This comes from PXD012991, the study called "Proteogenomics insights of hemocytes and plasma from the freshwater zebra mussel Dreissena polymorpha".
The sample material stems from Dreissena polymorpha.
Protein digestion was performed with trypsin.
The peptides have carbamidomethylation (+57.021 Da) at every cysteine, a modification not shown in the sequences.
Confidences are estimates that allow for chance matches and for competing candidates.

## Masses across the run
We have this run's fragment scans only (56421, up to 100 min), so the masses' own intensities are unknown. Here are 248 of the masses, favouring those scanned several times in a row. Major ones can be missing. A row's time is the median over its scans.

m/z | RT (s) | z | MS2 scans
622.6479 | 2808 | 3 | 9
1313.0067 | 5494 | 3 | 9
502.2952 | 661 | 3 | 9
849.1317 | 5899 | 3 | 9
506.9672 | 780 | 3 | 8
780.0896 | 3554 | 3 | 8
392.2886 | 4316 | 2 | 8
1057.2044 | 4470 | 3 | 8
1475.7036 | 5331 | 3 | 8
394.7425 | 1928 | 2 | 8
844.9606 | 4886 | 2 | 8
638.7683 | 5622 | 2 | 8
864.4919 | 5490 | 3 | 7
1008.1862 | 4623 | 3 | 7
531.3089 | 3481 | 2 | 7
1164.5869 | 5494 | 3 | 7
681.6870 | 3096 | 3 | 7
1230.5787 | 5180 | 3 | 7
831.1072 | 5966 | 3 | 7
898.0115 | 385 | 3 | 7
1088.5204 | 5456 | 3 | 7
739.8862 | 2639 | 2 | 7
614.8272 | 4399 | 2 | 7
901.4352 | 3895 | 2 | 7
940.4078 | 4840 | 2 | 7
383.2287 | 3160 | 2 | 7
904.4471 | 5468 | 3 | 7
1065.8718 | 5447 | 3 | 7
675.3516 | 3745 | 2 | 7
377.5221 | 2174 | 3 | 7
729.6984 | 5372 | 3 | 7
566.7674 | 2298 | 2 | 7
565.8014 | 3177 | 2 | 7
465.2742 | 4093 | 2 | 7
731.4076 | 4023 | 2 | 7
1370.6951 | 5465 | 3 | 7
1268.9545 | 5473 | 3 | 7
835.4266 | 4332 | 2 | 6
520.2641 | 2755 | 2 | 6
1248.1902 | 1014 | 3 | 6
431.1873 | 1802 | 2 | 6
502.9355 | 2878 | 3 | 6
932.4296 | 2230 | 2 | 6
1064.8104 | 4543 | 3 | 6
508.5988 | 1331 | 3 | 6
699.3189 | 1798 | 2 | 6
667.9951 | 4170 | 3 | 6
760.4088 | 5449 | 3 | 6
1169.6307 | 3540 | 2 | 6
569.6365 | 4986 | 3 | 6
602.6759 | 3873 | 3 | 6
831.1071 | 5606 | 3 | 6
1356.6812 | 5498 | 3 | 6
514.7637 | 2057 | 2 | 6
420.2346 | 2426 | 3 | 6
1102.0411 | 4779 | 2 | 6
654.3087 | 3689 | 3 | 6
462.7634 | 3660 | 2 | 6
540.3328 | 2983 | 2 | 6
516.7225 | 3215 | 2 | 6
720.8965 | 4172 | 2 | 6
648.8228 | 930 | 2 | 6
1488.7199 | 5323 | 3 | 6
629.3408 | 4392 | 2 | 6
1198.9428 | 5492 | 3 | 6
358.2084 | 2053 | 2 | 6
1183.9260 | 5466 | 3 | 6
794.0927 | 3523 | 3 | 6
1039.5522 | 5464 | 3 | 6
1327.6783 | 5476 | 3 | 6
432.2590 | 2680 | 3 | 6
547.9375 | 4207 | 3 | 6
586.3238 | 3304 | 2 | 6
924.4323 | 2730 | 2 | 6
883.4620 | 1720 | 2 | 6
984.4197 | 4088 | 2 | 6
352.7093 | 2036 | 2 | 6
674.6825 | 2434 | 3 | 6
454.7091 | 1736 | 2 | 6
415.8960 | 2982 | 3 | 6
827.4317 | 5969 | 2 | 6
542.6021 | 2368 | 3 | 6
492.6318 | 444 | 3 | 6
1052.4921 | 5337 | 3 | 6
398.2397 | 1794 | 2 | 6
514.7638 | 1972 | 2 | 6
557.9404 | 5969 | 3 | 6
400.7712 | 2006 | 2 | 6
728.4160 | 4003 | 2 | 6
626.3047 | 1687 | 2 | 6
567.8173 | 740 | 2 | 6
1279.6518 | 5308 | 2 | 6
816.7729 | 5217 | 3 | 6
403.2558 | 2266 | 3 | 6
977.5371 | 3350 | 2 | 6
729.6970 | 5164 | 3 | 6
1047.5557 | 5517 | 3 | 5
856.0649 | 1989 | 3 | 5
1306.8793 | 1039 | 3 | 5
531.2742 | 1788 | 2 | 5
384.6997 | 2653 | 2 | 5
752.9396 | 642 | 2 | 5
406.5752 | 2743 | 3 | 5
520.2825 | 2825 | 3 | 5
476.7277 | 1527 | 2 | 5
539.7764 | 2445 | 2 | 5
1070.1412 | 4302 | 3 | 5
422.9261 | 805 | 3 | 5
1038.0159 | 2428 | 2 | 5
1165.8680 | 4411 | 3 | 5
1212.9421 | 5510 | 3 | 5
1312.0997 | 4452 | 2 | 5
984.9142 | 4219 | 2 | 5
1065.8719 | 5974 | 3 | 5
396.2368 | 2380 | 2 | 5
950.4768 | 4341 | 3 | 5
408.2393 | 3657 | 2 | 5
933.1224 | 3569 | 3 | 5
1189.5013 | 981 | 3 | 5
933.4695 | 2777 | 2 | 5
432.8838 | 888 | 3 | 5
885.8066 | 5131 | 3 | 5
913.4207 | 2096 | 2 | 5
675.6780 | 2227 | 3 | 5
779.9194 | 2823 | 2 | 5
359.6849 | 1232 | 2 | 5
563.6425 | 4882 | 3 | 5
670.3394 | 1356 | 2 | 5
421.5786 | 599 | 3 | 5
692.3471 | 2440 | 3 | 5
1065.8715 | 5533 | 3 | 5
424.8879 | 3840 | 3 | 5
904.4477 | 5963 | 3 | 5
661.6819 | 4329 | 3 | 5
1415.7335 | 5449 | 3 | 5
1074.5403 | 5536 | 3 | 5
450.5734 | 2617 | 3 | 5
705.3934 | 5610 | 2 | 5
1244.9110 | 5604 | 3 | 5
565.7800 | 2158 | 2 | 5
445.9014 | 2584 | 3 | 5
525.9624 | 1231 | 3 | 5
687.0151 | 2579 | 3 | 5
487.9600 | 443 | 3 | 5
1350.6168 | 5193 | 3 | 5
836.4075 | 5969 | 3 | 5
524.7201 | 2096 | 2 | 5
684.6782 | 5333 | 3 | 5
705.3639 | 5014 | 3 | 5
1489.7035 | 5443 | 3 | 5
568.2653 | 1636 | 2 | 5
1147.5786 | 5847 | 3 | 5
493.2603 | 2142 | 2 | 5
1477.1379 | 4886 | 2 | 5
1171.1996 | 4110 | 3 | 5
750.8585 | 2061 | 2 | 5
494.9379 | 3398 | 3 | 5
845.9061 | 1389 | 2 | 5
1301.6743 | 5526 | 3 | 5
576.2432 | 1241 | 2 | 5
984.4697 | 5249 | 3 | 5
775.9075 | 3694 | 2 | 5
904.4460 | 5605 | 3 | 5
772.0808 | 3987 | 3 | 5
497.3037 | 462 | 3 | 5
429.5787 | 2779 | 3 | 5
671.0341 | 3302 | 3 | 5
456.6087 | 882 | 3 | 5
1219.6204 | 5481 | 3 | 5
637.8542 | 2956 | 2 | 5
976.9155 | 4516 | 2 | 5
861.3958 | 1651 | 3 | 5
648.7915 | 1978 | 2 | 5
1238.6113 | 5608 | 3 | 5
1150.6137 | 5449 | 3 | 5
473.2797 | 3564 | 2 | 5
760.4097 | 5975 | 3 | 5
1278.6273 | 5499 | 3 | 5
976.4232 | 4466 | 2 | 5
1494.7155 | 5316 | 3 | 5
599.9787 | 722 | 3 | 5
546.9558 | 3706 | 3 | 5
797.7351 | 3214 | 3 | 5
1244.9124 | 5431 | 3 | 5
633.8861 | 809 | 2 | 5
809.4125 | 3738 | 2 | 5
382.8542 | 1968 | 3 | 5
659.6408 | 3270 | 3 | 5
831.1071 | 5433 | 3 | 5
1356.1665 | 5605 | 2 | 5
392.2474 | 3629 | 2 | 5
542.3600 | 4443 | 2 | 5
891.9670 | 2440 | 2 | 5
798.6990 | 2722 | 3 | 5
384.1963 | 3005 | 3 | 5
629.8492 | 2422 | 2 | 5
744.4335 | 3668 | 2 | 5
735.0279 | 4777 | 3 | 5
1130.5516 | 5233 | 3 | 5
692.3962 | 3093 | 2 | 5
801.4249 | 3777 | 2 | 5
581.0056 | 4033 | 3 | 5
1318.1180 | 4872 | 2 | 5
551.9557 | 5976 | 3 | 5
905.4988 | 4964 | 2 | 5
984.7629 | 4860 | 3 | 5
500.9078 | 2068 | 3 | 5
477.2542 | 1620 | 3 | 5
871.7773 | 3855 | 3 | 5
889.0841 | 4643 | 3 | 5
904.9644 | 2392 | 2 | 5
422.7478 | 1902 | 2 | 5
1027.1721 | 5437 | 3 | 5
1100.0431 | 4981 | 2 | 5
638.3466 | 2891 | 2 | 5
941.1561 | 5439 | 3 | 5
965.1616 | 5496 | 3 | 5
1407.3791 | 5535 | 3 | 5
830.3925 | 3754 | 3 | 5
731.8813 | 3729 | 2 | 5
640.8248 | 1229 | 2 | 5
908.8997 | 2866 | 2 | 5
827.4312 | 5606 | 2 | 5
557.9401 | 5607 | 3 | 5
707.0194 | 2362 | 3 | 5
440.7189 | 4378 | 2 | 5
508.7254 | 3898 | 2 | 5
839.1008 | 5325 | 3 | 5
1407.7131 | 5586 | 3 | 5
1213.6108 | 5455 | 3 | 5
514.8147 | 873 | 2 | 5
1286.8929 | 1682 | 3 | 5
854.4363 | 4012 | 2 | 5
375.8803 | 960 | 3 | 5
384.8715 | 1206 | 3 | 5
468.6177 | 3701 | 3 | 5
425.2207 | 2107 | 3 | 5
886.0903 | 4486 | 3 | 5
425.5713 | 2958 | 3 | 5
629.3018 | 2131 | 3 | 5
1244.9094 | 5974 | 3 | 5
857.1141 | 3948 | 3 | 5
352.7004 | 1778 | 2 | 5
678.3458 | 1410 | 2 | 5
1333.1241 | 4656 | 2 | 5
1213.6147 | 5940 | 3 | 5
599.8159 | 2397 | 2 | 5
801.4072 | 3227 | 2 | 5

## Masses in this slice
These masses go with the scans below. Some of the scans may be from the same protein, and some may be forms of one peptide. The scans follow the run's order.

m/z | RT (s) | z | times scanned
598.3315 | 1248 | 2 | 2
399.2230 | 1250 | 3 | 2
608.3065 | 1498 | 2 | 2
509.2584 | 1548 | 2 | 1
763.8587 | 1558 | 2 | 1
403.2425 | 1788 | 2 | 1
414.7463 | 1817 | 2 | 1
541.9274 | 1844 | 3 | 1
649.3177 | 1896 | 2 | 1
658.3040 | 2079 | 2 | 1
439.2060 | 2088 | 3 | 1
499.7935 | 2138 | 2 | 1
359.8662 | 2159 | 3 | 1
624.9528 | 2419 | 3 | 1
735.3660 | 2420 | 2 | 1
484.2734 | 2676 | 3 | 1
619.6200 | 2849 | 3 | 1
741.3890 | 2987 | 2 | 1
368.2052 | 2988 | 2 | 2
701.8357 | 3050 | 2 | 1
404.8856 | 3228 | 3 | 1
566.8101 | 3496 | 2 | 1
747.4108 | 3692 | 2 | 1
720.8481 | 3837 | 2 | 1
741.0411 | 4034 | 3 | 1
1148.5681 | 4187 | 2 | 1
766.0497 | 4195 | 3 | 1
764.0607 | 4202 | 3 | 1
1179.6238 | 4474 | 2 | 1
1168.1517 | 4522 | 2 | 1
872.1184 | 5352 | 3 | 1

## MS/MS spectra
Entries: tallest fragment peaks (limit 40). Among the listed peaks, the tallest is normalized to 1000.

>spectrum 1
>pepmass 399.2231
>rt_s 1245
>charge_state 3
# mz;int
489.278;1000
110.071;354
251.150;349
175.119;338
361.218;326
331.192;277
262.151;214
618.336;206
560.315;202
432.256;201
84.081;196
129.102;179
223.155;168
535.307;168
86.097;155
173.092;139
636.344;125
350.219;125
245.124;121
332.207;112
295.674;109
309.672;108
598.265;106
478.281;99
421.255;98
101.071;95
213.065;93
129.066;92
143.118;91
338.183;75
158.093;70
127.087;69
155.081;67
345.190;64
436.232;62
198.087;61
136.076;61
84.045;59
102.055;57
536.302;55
Annotated peaks:
175.119	y1 +R
262.151	y2 +S
361.218	y3 +V
432.256	y4 +A
489.278	y5 +G
560.315	y6 +A
251.150	b2 +HL
350.219	b3 +V
421.255	b4 +A
478.281	b5 +G
636.344	b7 +GT
158.093	y1-NH3
245.124	y2-NH3
332.207	b3-H2O
618.336	b7-H2O
309.672	b7-H2O^2
345.190	b8-H2O^2
223.155	a2
101.071	int(AG-CO)
129.066	int(AG)
155.081	int(TA-H2O)
173.092	int(TA)
86.097	imm(L/I)
110.071	imm(H)
Best hit: HLVAGGTAGAVSR (confidence 0.99)
Source protein: EF-hand domain-containing protein (DPMN_154552, A0A9D4FNP6)

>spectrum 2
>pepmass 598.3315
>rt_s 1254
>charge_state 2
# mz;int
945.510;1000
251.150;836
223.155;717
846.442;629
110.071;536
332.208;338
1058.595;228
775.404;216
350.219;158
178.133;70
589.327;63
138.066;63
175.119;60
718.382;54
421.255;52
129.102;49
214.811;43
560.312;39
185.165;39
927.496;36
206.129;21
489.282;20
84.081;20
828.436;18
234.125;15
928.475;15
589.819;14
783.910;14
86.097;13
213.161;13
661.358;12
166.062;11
Same neutral mass as scan 1, in a different charge state and at about the same time. Recurring here: scan 1's b2, b3, b4, y1, y5 and y6.
Annotated peaks:
175.119	y1 +R
489.282	y5
560.312	y6 +A
661.358	y7 +T
718.382	y8 +G
775.404	y9 +G
846.442	y10 +A
945.510	y11 +V
1058.595	y12 +L
251.150	b2 +HL
350.219	b3 +V
421.255	b4 +A
828.436	y10-H2O
927.496	y11-H2O
928.475	y11-NH3
332.208	b3-H2O
223.155	a2
589.327	parent-H2O^2
589.819	parent-NH3^2
185.165	int(LV-CO)
213.161	int(LV)
86.097	imm(L/I)
110.071	imm(H)
Best hit: HLVAGGTAGAVSR (confidence 0.99)
Source protein: EF-hand domain-containing protein (DPMN_154552, A0A9D4FNP6)

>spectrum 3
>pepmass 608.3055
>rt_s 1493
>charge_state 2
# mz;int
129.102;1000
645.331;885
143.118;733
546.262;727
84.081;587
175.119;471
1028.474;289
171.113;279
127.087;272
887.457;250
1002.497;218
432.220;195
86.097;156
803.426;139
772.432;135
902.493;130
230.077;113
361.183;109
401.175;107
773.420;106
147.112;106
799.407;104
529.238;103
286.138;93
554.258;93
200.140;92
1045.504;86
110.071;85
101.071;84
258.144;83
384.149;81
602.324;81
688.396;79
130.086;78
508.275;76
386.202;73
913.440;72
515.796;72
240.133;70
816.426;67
Annotated peaks: -
Best hit: none found

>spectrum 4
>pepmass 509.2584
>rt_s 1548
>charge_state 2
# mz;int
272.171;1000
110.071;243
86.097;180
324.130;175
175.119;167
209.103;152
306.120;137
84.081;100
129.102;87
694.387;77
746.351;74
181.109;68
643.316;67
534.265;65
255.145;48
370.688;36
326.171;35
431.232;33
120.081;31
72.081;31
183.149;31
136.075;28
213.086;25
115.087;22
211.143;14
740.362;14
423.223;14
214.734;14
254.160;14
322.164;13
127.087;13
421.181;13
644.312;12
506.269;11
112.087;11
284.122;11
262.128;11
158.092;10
Annotated peaks:
175.119	y1 +R
272.171	y2 +P
694.387	y6
209.103	b2 +HA
324.130	b3 +D
421.181	b4 +P
534.265	b5 +I
746.351	b7 +PD
158.092	y1-NH3
254.160	y2-H2O
255.145	y2-NH3
306.120	b3-H2O
181.109	a2
506.269	a5
183.149	int(PI-CO)
211.143	int(PI)
213.086	int(DP)
284.122	int(ADP)
326.171	int(DPI)
423.223	int(DPIP)
86.097	imm(L/I)
110.071	imm(H)
112.087	imm(R-NH3)
Best hit: HADPIPDPR (confidence 0.99)
Source protein: P-type Ca(2+) transporter (DPMN_011761, A0A9D4N6R8)

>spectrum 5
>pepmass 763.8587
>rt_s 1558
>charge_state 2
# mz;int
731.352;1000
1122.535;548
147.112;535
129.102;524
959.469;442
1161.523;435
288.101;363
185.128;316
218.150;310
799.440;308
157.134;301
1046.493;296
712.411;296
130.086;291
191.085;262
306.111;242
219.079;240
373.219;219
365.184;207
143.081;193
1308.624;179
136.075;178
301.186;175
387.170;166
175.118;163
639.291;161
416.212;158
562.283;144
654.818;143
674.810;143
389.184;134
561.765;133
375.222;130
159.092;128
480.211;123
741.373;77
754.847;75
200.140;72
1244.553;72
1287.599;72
Annotated peaks:
175.118	y1 +R
373.219	y3 +PT
712.411	y6 +PNK
799.440	y7 +S
959.469	y8 +C
1122.535	y9 +Y
561.765	y9^2
1308.624	y11 +SV
654.818	y11^2
219.079	b2 +SM
306.111	b3 +S
288.101	b3-H2O
387.170	b4-H2O
191.085	a2
754.847	parent-H2O^2
136.075	imm(Y)
Best hit: SMSVYCSPNKPTR (confidence 0.99)
Source protein: P-type Ca(2+) transporter (DPMN_011761, A0A9D4N6R8)

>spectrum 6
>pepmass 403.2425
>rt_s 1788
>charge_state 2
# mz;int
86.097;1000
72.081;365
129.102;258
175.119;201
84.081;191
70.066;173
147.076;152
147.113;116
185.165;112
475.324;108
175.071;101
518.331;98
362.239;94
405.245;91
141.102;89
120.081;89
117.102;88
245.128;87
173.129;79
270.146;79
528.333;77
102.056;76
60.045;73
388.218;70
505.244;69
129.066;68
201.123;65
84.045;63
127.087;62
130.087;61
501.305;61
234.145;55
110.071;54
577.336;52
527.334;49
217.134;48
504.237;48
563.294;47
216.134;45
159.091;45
Annotated peaks:
147.113	y1 +K
405.245	y3 +SK[+43.0058]
518.331	y4 +L
175.071	b2 +SS
129.102	y1-H2O
130.087	y1-NH3
388.218	y3-NH3
501.305	y4-NH3
270.146	b3-H2O
60.045	a1
147.076	a2
84.081	imm(K-NH3)
86.097	imm(L/I)
Best hit: SSLLSK[+43.0058]K (confidence 0.85)
Source protein: Small ribosomal subunit protein uS17 (DPMN_011404, A0A9D4S2G2)

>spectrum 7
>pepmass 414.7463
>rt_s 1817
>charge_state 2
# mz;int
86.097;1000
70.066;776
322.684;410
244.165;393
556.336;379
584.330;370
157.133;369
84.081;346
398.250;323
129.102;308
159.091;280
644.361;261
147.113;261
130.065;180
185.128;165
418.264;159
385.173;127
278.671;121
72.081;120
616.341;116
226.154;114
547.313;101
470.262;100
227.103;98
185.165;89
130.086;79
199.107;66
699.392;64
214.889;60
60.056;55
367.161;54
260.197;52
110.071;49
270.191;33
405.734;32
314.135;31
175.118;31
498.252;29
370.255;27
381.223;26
Annotated peaks:
147.113	y1 +K
260.197	y2 +L
418.264	y4 +SA
547.313	y5 +E
644.361	y6 +P
322.684	y6^2
185.128	b2 +IA
498.252	b5 +PES
129.102	y1-H2O
130.086	y1-NH3
157.133	a2
470.262	a5
199.107	int(PE-CO)
227.103	int(PE)
314.135	int(PES)
385.173	int(APES)
70.066	imm(P)
84.081	imm(K-NH3)
86.097	imm(L/I)
Best hit: IAPESALK (confidence 0.99)
Source protein: EF-hand domain-containing protein (DPMN_154552, A0A9D4FNP6)

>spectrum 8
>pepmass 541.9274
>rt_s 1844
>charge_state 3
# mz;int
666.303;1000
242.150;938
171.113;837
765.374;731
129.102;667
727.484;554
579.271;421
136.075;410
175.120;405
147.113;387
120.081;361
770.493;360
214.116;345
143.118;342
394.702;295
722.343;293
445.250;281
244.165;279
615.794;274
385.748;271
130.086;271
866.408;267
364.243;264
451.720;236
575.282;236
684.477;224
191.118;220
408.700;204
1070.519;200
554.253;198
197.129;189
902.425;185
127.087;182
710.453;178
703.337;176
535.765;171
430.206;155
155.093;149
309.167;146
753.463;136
Annotated peaks:
175.120	y1 +R
579.271	y4 +PCF
666.303	y5 +S
765.374	y6 +V
902.425	y7 +H
451.720	y7^2
1070.519	y9 +PA
535.765	y9^2
309.167	b2 +HK[+43.0058]
554.253	b4 +NM
722.343	b6 +PA
430.206	b7^2 +H
120.081	imm(F)
Best hit: HK[+43.0058]NMPAHVSPCFR (confidence 0.85)
Source protein: Small ribosomal subunit protein uS17 (DPMN_011404, A0A9D4S2G2)

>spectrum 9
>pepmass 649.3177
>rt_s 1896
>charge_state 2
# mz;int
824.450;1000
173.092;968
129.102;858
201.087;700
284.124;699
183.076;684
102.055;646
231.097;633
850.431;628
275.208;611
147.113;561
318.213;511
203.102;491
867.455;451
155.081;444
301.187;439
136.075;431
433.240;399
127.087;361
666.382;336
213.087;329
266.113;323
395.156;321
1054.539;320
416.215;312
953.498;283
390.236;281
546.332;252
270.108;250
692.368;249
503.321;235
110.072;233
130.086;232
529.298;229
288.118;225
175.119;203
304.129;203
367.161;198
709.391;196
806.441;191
Annotated peaks: -
Best hit: no confident match

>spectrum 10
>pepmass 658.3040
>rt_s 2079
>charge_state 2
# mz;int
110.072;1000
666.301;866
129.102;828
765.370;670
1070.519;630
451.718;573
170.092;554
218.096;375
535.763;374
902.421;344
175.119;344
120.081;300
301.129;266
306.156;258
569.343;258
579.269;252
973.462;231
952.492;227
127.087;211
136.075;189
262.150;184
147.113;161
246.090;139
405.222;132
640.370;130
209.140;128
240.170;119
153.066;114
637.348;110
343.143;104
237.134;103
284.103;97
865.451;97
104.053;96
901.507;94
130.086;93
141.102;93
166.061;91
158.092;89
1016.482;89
Relative to scan 8, this peptide measures about 308.17 Da lighter. Shared peaks include scan 8's y1, y4, y5, y6, y7, y7^2, y9 and y9^2. Moved by the same mass: that scan's b4 to 246.090 (b2 here).
Annotated peaks:
175.119	y1 +R
579.269	y4 +PCF
666.301	y5 +S
765.370	y6 +V
902.421	y7 +H
451.718	y7^2
973.462	y8 +A
1070.519	y9 +P
535.763	y9^2
246.090	b2 +NM
343.143	b3 +P
158.092	y1-NH3
218.096	a2
209.140	int(HV-CO)
237.134	int(HV)
306.156	int(PAH)
405.222	int(PAHV)
104.053	imm(M)
110.072	imm(H)
120.081	imm(F)
Best hit: NMPAHVSPCFR (confidence 0.99)
Source protein: Small ribosomal subunit protein uS17 (DPMN_011404, A0A9D4S2G2)

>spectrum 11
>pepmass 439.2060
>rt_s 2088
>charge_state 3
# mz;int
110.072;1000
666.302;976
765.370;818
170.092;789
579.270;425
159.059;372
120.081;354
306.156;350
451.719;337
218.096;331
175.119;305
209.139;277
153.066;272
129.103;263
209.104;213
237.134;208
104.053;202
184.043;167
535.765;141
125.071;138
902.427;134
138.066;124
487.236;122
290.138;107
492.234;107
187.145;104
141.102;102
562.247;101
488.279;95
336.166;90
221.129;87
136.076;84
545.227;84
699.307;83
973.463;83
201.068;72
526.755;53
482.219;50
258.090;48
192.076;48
Same neutral mass as scan 10, in a different charge state and at about the same time. The peaks in common include that scan's y1, y4, y5, y6, y7, y7^2, y8 and y9^2.
Annotated peaks:
175.119	y1 +R
482.219	y3 +CF
579.270	y4 +P
290.138	y4^2
666.302	y5 +S
765.370	y6 +V
902.427	y7 +H
451.719	y7^2
973.463	y8 +A
487.236	y8^2
535.765	y9^2 +P
562.247	y4-NH3
526.755	y9-H2O^2
218.096	a2
209.104	int(AH)
209.139	int(HV-CO)
237.134	int(HV)
258.090	int(PC)
306.156	int(PAH)
104.053	imm(M)
110.072	imm(H)
120.081	imm(F)
Best hit: NMPAHVSPCFR (confidence 0.99)
Source protein: Small ribosomal subunit protein uS17 (DPMN_011404, A0A9D4S2G2)

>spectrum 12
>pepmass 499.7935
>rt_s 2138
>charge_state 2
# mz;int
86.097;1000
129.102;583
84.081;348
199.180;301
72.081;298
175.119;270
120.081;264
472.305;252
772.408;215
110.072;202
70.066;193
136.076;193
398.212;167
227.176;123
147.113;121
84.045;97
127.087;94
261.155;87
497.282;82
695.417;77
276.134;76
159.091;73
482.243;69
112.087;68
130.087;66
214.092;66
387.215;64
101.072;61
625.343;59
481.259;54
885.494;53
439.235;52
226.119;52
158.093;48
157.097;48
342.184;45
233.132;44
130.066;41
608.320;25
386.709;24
Annotated peaks:
147.113	y1 +K
261.155	y3 +GG
398.212	y4 +H
497.282	y5 +V
625.343	y6 +Q
772.408	y7 +F
386.709	y7^2
885.494	y8 +L
227.176	b2 +IL
129.102	y1-H2O
130.087	y1-NH3
608.320	y6-NH3
199.180	a2
276.134	int(FQ)
72.081	imm(V)
84.045	imm(Q-NH3)
84.081	imm(K-NH3)
86.097	imm(L/I)
101.072	imm(Q)
110.072	imm(H)
120.081	imm(F)
Best hit: ILFQVHGGK (confidence 0.99)
Source protein: EF-hand domain-containing protein (DPMN_154552, A0A9D4FNP6)

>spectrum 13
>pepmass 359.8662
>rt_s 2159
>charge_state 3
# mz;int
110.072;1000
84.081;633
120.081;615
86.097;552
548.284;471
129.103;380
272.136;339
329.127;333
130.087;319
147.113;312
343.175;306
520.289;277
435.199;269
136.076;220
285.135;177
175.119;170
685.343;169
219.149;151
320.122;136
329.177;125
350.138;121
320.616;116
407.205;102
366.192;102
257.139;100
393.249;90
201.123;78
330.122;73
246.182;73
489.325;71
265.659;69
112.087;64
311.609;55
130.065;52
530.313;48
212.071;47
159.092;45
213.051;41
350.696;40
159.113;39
Annotated peaks:
147.113	y1 +K
246.182	y2 +V
393.249	y3 +F
530.313	y4 +H
265.659	y4^2
272.136	b2 +RD
435.199	b3 +Y
548.284	b4 +L
685.343	b5 +H
343.175	b5^2
129.103	y1-H2O
130.087	y1-NH3
407.205	a3
520.289	a4
257.139	int(HF-CO)
285.135	int(HF)
84.081	imm(K-NH3)
86.097	imm(L/I)
110.072	imm(H)
112.087	imm(R-NH3)
120.081	imm(F)
136.076	imm(Y)
Best hit: RDYLHFVK (confidence 0.99)
Source protein: Small ribosomal subunit protein uS17 (DPMN_011404, A0A9D4S2G2)

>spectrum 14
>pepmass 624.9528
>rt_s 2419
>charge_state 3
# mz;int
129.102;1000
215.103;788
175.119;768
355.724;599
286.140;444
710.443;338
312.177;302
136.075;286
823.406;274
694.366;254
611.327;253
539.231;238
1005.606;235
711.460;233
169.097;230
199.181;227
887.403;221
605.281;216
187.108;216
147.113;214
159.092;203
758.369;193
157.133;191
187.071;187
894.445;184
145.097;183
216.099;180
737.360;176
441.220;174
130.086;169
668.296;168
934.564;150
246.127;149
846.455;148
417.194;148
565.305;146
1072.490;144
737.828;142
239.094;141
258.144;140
Annotated peaks:
175.119	y1 +R
312.177	y2 +H
441.220	y3 +E
611.327	y5 +GL
758.369	y6 +M[+15.9949]
887.403	y7 +E
1072.490	y9 +NA
215.103	b2 +VD
286.140	b3 +A
694.366	y6-CH4SO
823.406	y7-CH4SO
894.445	y8-CH4SO
187.108	a2
258.144	a3
Best hit: VDALGEDTNAEM[+15.9949]GLEHR (confidence 0.99)
Source protein: Nucleolar protein 58 (DPMN_188013, A0A9D4DPC5)

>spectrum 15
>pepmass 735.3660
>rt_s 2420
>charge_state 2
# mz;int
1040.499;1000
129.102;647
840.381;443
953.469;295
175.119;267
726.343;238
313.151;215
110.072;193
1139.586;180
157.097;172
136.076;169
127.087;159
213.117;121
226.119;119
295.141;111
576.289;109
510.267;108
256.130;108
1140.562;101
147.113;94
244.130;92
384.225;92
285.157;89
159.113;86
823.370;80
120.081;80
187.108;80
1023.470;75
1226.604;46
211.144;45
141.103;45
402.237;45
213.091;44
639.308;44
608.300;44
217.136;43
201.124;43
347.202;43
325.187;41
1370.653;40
Annotated peaks:
175.119	y1 +R
347.202	y3 +TA
510.267	y4 +Y
639.308	y5 +E
726.343	y6 +S
840.381	y7 +N
953.469	y8 +L
1040.499	y9 +S
1226.604	y11 +SV
1370.653	y13 +GS
157.097	b2 +VG
244.130	b3 +S
1023.470	y9-NH3
226.119	b3-H2O
313.151	b4-H2O
129.102	a2
159.113	int(SV-CO)
187.108	int(SV)
201.124	int(SL)
136.076	imm(Y)
Best hit: VGSSVSLNSEYTAR (confidence 0.99)
Source protein: Uncharacterized protein (DPMN_011907, A0A9D4N2H6)

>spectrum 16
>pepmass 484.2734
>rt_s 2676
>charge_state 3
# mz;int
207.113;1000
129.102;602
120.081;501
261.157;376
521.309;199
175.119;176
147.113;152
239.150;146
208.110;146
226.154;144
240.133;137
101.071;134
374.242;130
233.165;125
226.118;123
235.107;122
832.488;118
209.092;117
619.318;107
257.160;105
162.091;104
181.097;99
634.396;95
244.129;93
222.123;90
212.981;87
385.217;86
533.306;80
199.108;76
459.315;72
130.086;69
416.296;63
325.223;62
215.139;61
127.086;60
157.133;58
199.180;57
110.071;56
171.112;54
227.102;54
Annotated peaks:
147.113	y1 +K
261.157	y2 +N
374.242	y3 +L
521.309	y4 +F
634.396	y5 +I
832.488	y7 +PT
235.107	b2 +SF
619.318	b5 +QKQ
129.102	y1-H2O
130.086	y1-NH3
244.129	y2-NH3
207.113	a2
171.112	int(PT-CO)
181.097	int(PT-H2O)
199.108	int(PT)
215.139	int(TI)
226.118	int(QP)
257.160	int(QK)
385.217	int(QKQ)
101.071	imm(Q)
120.081	imm(F)
Best hit: SFQKQPTIFLNK (confidence 0.99)
Source protein: Small ribosomal subunit protein uS17 (DPMN_011404, A0A9D4S2G2)

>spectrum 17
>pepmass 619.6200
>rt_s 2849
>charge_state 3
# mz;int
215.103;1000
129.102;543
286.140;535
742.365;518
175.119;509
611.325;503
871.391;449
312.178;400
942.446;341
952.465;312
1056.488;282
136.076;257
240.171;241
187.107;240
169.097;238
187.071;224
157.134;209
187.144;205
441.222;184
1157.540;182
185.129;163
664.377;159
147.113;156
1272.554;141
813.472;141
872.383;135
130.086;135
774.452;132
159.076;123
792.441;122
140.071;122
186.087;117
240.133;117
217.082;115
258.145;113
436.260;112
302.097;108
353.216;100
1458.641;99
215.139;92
Compared with scan 14, this peptide measures about 16.00 Da lighter. Recurring here: that scan's b2, b3, y1, y2, y3 and y5. Shifted by that mass: scan 14's y6 to 742.365, y9 to 1056.488.
Annotated peaks:
175.119	y1 +R
312.178	y2 +H
441.222	y3 +E
611.325	y5 +GL
742.365	y6 +M
942.446	y8 +AE
1056.488	y9 +N
1157.540	y10 +T
1272.554	y11 +D
1458.641	y13 +GE
215.103	b2 +VD
286.140	b3 +A
187.107	a2
258.145	a3
157.134	int(AL-CO)
159.076	int(DA-CO)
185.129	int(AL)
186.087	int(NA)
187.071	int(DA)
217.082	int(DT)
302.097	int(GED)
Best hit: VDALGEDTNAEMGLEHR (confidence 0.99)
Source protein: Nucleolar protein 58 (DPMN_188013, A0A9D4DPC5)

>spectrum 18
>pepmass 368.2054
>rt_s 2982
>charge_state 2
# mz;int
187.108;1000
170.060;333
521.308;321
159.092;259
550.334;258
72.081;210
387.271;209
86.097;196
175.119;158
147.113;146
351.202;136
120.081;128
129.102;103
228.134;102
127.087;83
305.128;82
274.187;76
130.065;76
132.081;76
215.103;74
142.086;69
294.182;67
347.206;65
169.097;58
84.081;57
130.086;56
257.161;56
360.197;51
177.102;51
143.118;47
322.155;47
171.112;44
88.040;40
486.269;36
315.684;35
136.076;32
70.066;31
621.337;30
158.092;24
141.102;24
Annotated peaks:
147.113	y1 +K
294.182	y2 +F
351.202	y3 +G
521.308	y5 +GL
215.103	b2 +DV
129.102	y1-H2O
130.086	y1-NH3
88.040	a1
187.108	a2
143.118	int(GL-CO)
171.112	int(GL)
228.134	int(GLG)
72.081	imm(V)
84.081	imm(K-NH3)
86.097	imm(L/I)
120.081	imm(F)
Best hit: DVGLGFK (confidence 0.95)
Source protein: Small ribosomal subunit protein uS17 (DPMN_011404, A0A9D4S2G2)

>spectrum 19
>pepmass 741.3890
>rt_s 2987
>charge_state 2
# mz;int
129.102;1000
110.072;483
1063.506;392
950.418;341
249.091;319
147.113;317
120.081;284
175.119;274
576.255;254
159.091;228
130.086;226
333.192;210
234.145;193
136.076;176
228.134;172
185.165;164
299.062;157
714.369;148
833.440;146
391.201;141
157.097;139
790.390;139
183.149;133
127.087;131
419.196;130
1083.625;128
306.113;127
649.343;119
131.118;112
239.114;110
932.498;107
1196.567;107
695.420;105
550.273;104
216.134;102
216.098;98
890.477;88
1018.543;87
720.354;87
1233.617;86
Annotated peaks:
147.113	y1 +K
333.192	y2 +W
720.354	y5 +QQM
833.440	y6 +I
932.498	y7 +V
157.097	b2 +GV
228.134	b3 +A
550.273	b6 +ANH
649.343	b7 +V
890.477	b9 +IQ
1018.543	b10 +Q
130.086	y1-NH3
129.102	a2
110.072	imm(H)
159.091	imm(W)
Best hit: GVAANHVIQQMWK (confidence 0.99)
Source protein: P-type Ca(2+) transporter (DPMN_011761, A0A9D4N6R8)
Apparently also in the isolation window: M[+15.9949]TGIICTIGPSCR, 2+, precursor 741.35. Ions: y1 175.119, b2 249.091, b3 306.113, b4 419.196, y5 576.255, y7 790.390, y8 950.418, y9 1063.506

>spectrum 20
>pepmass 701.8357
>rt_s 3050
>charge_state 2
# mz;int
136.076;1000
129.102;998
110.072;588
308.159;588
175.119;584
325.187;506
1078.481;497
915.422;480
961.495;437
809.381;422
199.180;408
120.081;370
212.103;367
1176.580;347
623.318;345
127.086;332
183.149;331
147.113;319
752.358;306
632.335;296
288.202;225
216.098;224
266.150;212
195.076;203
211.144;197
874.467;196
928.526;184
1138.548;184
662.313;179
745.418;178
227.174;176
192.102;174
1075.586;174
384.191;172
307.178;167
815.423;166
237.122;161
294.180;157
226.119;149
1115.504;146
Annotated peaks:
147.113	y1 +K
294.180	y2 +F
623.318	y6
752.358	y7 +E
915.422	y8 +Y
1078.481	y9 +Y
212.103	b2 +NP
325.187	b3 +L
129.102	y1-H2O
195.076	b2-NH3
307.178	b3-H2O
308.159	b3-NH3
183.149	int(PL-CO)
211.144	int(PL)
216.098	int(NT)
120.081	imm(F)
136.076	imm(Y)
Best hit: NPLYYEGGNTFK (confidence 0.99)
Source protein: Protein phosphatase 1 regulatory subunit 7 (DPMN_119991, A0A9D4GMN7)

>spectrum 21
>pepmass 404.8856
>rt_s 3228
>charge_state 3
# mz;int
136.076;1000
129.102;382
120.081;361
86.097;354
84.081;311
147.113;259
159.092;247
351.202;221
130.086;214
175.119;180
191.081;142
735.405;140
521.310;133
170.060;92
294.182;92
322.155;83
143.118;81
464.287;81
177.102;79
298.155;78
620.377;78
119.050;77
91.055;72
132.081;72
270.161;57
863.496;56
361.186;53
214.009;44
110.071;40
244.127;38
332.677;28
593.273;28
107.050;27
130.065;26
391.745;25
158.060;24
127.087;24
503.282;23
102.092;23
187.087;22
Compared with scan 18, this peptide measures about 477.24 Da heavier. Shared peaks include scan 18's y1, y2, y3 and y5.
Annotated peaks:
147.113	y1 +K
294.182	y2 +F
351.202	y3 +G
464.287	y4 +L
521.310	y5 +G
620.377	y6 +V
735.405	y7 +D
863.496	y8 +K
593.273	b4
129.102	y1-H2O
130.086	y1-NH3
322.155	a2
244.127	int(KD)
84.081	imm(K-NH3)
86.097	imm(L/I)
120.081	imm(F)
136.076	imm(Y)
159.092	imm(W)
Best hit: YWKDVGLGFK (confidence 0.98)
Source protein: Small ribosomal subunit protein uS17 (DPMN_011404, A0A9D4S2G2)

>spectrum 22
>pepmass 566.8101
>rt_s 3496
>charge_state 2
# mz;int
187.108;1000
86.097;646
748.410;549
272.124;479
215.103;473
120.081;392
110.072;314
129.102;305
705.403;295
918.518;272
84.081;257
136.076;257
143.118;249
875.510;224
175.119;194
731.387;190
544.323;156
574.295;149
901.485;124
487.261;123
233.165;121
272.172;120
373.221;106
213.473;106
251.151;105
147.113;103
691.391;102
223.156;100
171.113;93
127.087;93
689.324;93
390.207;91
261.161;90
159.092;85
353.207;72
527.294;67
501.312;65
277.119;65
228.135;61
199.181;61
Against scan 18, this peptide measures about 397.21 Da heavier. The peaks in common include scan 18's b2. Shifted by that mass: scan 18's y1 to 544.323 (y4 here), y2 to 691.391 (y5 here), y3 to 748.410 (y6 here), y5 to 918.518 (y8 here).
Annotated peaks:
175.119	y1 +R
272.172	y2 +P
373.221	y3 +T
544.323	y4 +K[+43.0058]
691.391	y5 +F
748.410	y6 +G
918.518	y8 +GL
215.103	b2 +DV
272.124	b3 +G
527.294	y4-NH3
731.387	y6-NH3
901.485	y8-NH3
187.108	a2
143.118	int(GL-CO)
171.113	int(GL)
228.135	int(GLG)
86.097	imm(L/I)
120.081	imm(F)
Best hit: DVGLGFK[+43.0058]TPR (confidence 0.90)
Source protein: Small ribosomal subunit protein uS17 (DPMN_011404, A0A9D4S2G2)

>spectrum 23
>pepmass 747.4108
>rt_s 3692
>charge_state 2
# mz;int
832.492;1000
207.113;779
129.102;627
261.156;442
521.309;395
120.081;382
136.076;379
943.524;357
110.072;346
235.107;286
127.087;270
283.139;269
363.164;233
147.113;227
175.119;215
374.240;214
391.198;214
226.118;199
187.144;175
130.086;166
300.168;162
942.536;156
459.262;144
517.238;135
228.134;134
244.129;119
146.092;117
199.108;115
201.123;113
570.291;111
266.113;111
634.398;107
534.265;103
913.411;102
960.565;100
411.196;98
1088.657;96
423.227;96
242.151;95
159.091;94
Relative to scan 16, the neutral mass is about 43.01 Da heavier. Recurring here: that scan's b2, y1, y2, y3, y4, y5 and y7.
Annotated peaks:
147.113	y1 +K
261.156	y2 +N
374.240	y3 +L
521.309	y4 +F
634.398	y5 +I
832.492	y7 +PT
960.565	y8 +Q
235.107	b2 +SF
363.164	b3 +Q
534.265	b4 +K[+43.0058]
129.102	y1-H2O
130.086	y1-NH3
244.129	y2-NH3
942.536	y8-H2O
943.524	y8-NH3
517.238	b4-NH3
207.113	a2
199.108	int(PT)
226.118	int(QP)
228.134	int(LN)
300.168	int(QK[+43.0058])
459.262	int(PTIF)
120.081	imm(F)
Best hit: SFQK[+43.0058]QPTIFLNK (confidence 0.90)
Source protein: Small ribosomal subunit protein uS17 (DPMN_011404, A0A9D4S2G2)

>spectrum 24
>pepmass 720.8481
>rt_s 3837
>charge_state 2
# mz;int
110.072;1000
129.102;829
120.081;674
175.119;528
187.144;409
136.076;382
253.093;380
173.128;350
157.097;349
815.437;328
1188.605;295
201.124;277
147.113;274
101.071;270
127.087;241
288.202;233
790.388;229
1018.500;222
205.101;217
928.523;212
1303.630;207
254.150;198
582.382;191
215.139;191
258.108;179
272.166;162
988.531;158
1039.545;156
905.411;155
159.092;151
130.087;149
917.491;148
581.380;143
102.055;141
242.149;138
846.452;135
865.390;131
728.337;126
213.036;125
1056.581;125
Annotated peaks:
175.119	y1 +R
790.388	y6
905.411	y7 +D
1018.500	y8 +I
1188.605	y10 +GI
1303.630	y11 +D
253.093	b2 +HD
101.071	imm(Q)
110.072	imm(H)
Best hit: HDGIIDQLMQDR (confidence 0.99)
Source protein: alpha-L-fucosidase (DPMN_120771, A0A9D4GP93)

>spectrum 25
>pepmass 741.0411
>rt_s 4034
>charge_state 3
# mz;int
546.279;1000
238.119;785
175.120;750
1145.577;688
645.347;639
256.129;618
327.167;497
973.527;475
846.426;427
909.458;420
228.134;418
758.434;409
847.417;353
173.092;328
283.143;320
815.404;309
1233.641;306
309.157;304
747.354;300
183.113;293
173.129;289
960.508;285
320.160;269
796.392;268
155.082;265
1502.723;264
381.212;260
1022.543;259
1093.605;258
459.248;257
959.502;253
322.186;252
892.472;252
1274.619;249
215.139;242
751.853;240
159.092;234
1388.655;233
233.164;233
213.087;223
Annotated peaks: -
Best hit: unassigned

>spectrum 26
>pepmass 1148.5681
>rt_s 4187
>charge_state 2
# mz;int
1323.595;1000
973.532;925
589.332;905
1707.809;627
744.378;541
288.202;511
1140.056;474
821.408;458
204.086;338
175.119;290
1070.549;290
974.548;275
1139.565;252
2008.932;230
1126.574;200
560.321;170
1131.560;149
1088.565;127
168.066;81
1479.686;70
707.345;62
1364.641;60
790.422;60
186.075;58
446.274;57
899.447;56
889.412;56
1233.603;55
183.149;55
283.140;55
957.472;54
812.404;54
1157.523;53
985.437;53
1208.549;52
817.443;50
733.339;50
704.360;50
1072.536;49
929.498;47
Annotated peaks:
175.119	y1 +R
288.202	y2 +I
589.332	y5 +TAE
704.360	y6 +D
817.443	y7 +I
973.532	y9 +GV
1088.565	y10 +D
744.378	y13^2 +RNE
1323.595	b11
1479.686	b13 +GV
1707.809	b15 +ID
2008.932	b18 +TAE
1070.549	y10-H2O
1139.565	parent-H2O^2
1140.056	parent-NH3^2
Best hit: GFFTQIDRNEDGVIDTAEIR (confidence 0.90)
Source protein: EF-hand domain-containing protein (DPMN_154552, A0A9D4FNP6)

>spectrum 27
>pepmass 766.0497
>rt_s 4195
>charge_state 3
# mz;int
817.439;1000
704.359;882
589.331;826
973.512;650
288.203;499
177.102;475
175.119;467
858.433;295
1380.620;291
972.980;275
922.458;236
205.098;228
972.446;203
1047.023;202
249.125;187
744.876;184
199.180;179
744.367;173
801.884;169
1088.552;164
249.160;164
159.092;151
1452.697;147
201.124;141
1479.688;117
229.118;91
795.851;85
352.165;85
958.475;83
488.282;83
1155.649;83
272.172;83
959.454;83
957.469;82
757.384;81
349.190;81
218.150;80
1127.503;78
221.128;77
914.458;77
Same neutral mass as scan 26, in a different charge state and at about the same time. Shared peaks include scan 26's b13, y1, y2, y5, y6, y7, y10 and y13^2.
Annotated peaks:
175.119	y1 +R
288.203	y2 +I
488.282	y4 +AE
589.331	y5 +T
704.359	y6 +D
817.439	y7 +I
1088.552	y10 +DGV
744.367	y13^2 +RNE
801.884	y14^2 +D
858.433	y15^2 +I
922.458	y16^2 +Q
972.980	y17^2 +T
205.098	b2 +GF
352.165	b3 +F
1380.620	b12
1479.688	b13 +V
177.102	a2
201.124	int(ID-CO)
221.128	int(FT-CO)
229.118	int(ID)
249.125	int(FT)
Best hit: GFFTQIDRNEDGVIDTAEIR (confidence 0.90)
Source protein: EF-hand domain-containing protein (DPMN_154552, A0A9D4FNP6)

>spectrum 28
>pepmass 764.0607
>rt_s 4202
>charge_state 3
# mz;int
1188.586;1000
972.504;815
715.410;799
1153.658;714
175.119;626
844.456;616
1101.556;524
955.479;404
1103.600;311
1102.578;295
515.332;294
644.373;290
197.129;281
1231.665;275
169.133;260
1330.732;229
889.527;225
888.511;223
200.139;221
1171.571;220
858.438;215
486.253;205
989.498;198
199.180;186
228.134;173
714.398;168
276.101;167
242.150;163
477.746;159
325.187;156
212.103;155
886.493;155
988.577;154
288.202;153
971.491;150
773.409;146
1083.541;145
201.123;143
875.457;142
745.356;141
Annotated peaks:
175.119	y1 +R
288.202	y2 +L
515.332	y4 +NL
644.373	y5 +E
715.410	y6 +A
844.456	y7 +E
972.504	y8 +Q
1101.556	y9 +E
1188.586	y10 +S
875.457	b8
989.498	b9 +N
1102.578	b10 +I
955.479	y8-NH3
477.746	y8-H2O^2
1083.541	y9-H2O
1171.571	y10-NH3
212.103	b2-H2O
745.356	b7-NH3
858.438	b8-NH3
971.491	b9-H2O
486.253	b9-H2O^2
200.139	int(IN-CO)
201.123	int(IS)
228.134	int(IN)
242.150	int(AGI)
Best hit: QTFKEAGINISEQEAENLLR (confidence 0.99)
Source protein: EF-hand domain-containing protein (DPMN_154552, A0A9D4FNP6)

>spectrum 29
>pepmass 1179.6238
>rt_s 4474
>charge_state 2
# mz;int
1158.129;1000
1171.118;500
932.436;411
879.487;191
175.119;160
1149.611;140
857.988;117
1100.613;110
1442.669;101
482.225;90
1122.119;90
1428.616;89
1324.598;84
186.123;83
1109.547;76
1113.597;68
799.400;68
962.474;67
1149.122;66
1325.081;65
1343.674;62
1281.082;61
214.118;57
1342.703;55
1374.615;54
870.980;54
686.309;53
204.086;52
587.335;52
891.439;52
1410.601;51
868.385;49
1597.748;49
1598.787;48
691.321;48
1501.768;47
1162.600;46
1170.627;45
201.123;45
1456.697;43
Annotated peaks:
175.119	y1 +R
879.487	y15^2
1122.119	y20^2
1598.787	b15
1342.703	y11-NH3
870.980	y15-NH3^2
1113.597	y20-NH3^2
891.439	b17-NH3^2
201.123	a2
1170.627	parent-H2O^2
1171.118	parent-NH3^2
Best hit: DISIGDVVTVGECRPLSK[+43.0058]TIR (confidence 0.30)
Source protein: Small ribosomal subunit protein uS17 (DPMN_011404, A0A9D4S2G2), if the peptide is right

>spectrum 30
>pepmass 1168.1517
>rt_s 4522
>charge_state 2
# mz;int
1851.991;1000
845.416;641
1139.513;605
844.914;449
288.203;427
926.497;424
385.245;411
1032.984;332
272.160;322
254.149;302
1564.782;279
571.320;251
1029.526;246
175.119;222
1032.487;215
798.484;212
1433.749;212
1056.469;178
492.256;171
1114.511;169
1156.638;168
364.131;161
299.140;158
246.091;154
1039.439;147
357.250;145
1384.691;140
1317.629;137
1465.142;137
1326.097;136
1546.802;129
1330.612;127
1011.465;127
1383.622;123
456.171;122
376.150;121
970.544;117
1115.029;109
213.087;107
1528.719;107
Annotated peaks:
175.119	y1 +R
288.203	y2 +I
571.320	y5 +PAD
798.484	y7 +KV
970.544	y9 +GD
1156.638	y11 +SV
1851.991	y18
926.497	y18^2
272.160	b3 +ASL
385.245	b4 +L
254.149	b3-H2O
357.250	a4
Best hit: ASLLVPGDVVEVSVGDKVPADIR (confidence 0.90)
Source protein: P-type Ca(2+) transporter (DPMN_011761, A0A9D4N6R8)

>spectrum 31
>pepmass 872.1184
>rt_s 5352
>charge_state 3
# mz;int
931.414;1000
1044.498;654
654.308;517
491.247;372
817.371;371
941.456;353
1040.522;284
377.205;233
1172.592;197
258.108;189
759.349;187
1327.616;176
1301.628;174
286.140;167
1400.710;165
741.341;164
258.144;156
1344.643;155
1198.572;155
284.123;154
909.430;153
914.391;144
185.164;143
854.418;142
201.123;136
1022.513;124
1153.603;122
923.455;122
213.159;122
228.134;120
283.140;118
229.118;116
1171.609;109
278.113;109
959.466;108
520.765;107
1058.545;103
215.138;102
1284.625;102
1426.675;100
Annotated peaks:
377.205	y3 +TEK
491.247	y4 +N
654.308	y5 +Y
817.371	y6 +Y
931.414	y7 +N
1044.498	y8 +I
1344.643	y10 +EK[+43.0058]
286.140	b3 +VGE
759.349	b8
959.466	b10 +LS
1058.545	b11 +V
1171.609	b12 +L
914.391	y7-NH3
1198.572	y9-NH3
1327.616	y10-NH3
1426.675	y11-NH3
741.341	b8-H2O
854.418	b9-H2O
941.456	b10-H2O
1040.522	b11-H2O
1153.603	b12-H2O
258.144	a3
185.164	int(VL-CO)
201.123	int(LS)
213.159	int(VL)
228.134	int(IN)
229.118	int(VE)
258.108	int(GEA)
278.113	int(NY)
Best hit: VGEATETALSVLVEK[+43.0058]INYYNTEK (confidence 0.90)
Source protein: P-type Ca(2+) transporter (DPMN_011761, A0A9D4N6R8)

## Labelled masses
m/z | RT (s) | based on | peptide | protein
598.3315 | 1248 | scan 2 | HLVAGGTAGAVSR | EF-hand domain-containing protein (A0A9D4FNP6)
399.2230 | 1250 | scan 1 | HLVAGGTAGAVSR | EF-hand domain-containing protein (A0A9D4FNP6)
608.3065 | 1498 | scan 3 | unassigned | -
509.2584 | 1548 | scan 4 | HADPIPDPR | P-type Ca(2+) transporter (A0A9D4N6R8)
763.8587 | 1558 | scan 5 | SMSVYCSPNKPTR | P-type Ca(2+) transporter (A0A9D4N6R8)
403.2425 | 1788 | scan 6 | SSLLSK[+43.0058]K | Small ribosomal subunit protein uS17 (A0A9D4S2G2)
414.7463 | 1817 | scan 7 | IAPESALK | EF-hand domain-containing protein (A0A9D4FNP6)
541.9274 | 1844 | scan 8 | HK[+43.0058]NMPAHVSPCFR | Small ribosomal subunit protein uS17 (A0A9D4S2G2)
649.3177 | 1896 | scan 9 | unassigned | -
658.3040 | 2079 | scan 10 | NMPAHVSPCFR | Small ribosomal subunit protein uS17 (A0A9D4S2G2)
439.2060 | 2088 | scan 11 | NMPAHVSPCFR | Small ribosomal subunit protein uS17 (A0A9D4S2G2)
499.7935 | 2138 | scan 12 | ILFQVHGGK | EF-hand domain-containing protein (A0A9D4FNP6)
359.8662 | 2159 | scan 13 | RDYLHFVK | Small ribosomal subunit protein uS17 (A0A9D4S2G2)
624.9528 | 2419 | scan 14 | VDALGEDTNAEM[+15.9949]GLEHR | Nucleolar protein 58 (A0A9D4DPC5)
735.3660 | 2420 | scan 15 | VGSSVSLNSEYTAR | Uncharacterized protein (A0A9D4N2H6)
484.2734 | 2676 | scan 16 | SFQKQPTIFLNK | Small ribosomal subunit protein uS17 (A0A9D4S2G2)
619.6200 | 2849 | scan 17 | VDALGEDTNAEMGLEHR | Nucleolar protein 58 (A0A9D4DPC5)
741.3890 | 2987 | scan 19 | GVAANHVIQQMWK | P-type Ca(2+) transporter (A0A9D4N6R8)
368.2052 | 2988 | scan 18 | DVGLGFK | Small ribosomal subunit protein uS17 (A0A9D4S2G2)
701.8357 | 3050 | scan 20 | NPLYYEGGNTFK | Protein phosphatase 1 regulatory subunit 7 (A0A9D4GMN7)
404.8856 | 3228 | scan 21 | YWKDVGLGFK | Small ribosomal subunit protein uS17 (A0A9D4S2G2)
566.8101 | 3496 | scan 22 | DVGLGFK[+43.0058]TPR | Small ribosomal subunit protein uS17 (A0A9D4S2G2)
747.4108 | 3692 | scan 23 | SFQK[+43.0058]QPTIFLNK | Small ribosomal subunit protein uS17 (A0A9D4S2G2)
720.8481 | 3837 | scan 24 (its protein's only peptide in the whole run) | HDGIIDQLMQDR | alpha-L-fucosidase (A0A9D4GP93) (rests on one peptide)
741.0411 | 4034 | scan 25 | unassigned | -
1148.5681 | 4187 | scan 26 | GFFTQIDRNEDGVIDTAEIR | EF-hand domain-containing protein (A0A9D4FNP6)
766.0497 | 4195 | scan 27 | GFFTQIDRNEDGVIDTAEIR | EF-hand domain-containing protein (A0A9D4FNP6)
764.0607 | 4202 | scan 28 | QTFKEAGINISEQEAENLLR | EF-hand domain-containing protein (A0A9D4FNP6)
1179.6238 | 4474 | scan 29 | DISIGDVVTVGECRPLSK[+43.0058]TIR (only a guess) | Small ribosomal subunit protein uS17 (A0A9D4S2G2), if the peptide is right
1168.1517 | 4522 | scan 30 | ASLLVPGDVVEVSVGDKVPADIR | P-type Ca(2+) transporter (A0A9D4N6R8)
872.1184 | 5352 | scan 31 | VGEATETALSVLVEK[+43.0058]INYYNTEK | P-type Ca(2+) transporter (A0A9D4N6R8)

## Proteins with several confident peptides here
- Scans 1, 2, 7, 12, 26, 27 and 28: 5 peptides of EF-hand domain-containing protein (DPMN_154552, A0A9D4FNP6). These scans cover residues 85-124, 189-201, 212-220 and 256-263 of its 474 residues.
- Scans 4, 5, 19, 30 and 31: 5 peptides of P-type Ca(2+) transporter (DPMN_011761, A0A9D4N6R8). These scans cover residues 69-91, 117-125, 341-363, 372-384 and 397-409 of its 903 residues.
- Scans 6, 8, 10, 11, 13, 16, 18, 21, 22 and 23: 8 peptides of Small ribosomal subunit protein uS17 (DPMN_011404, A0A9D4S2G2). These scans cover residues 22-33, 35-41, 47-59, 101-108 and 117-129 of its 169 residues. Scan 29 may belong here too.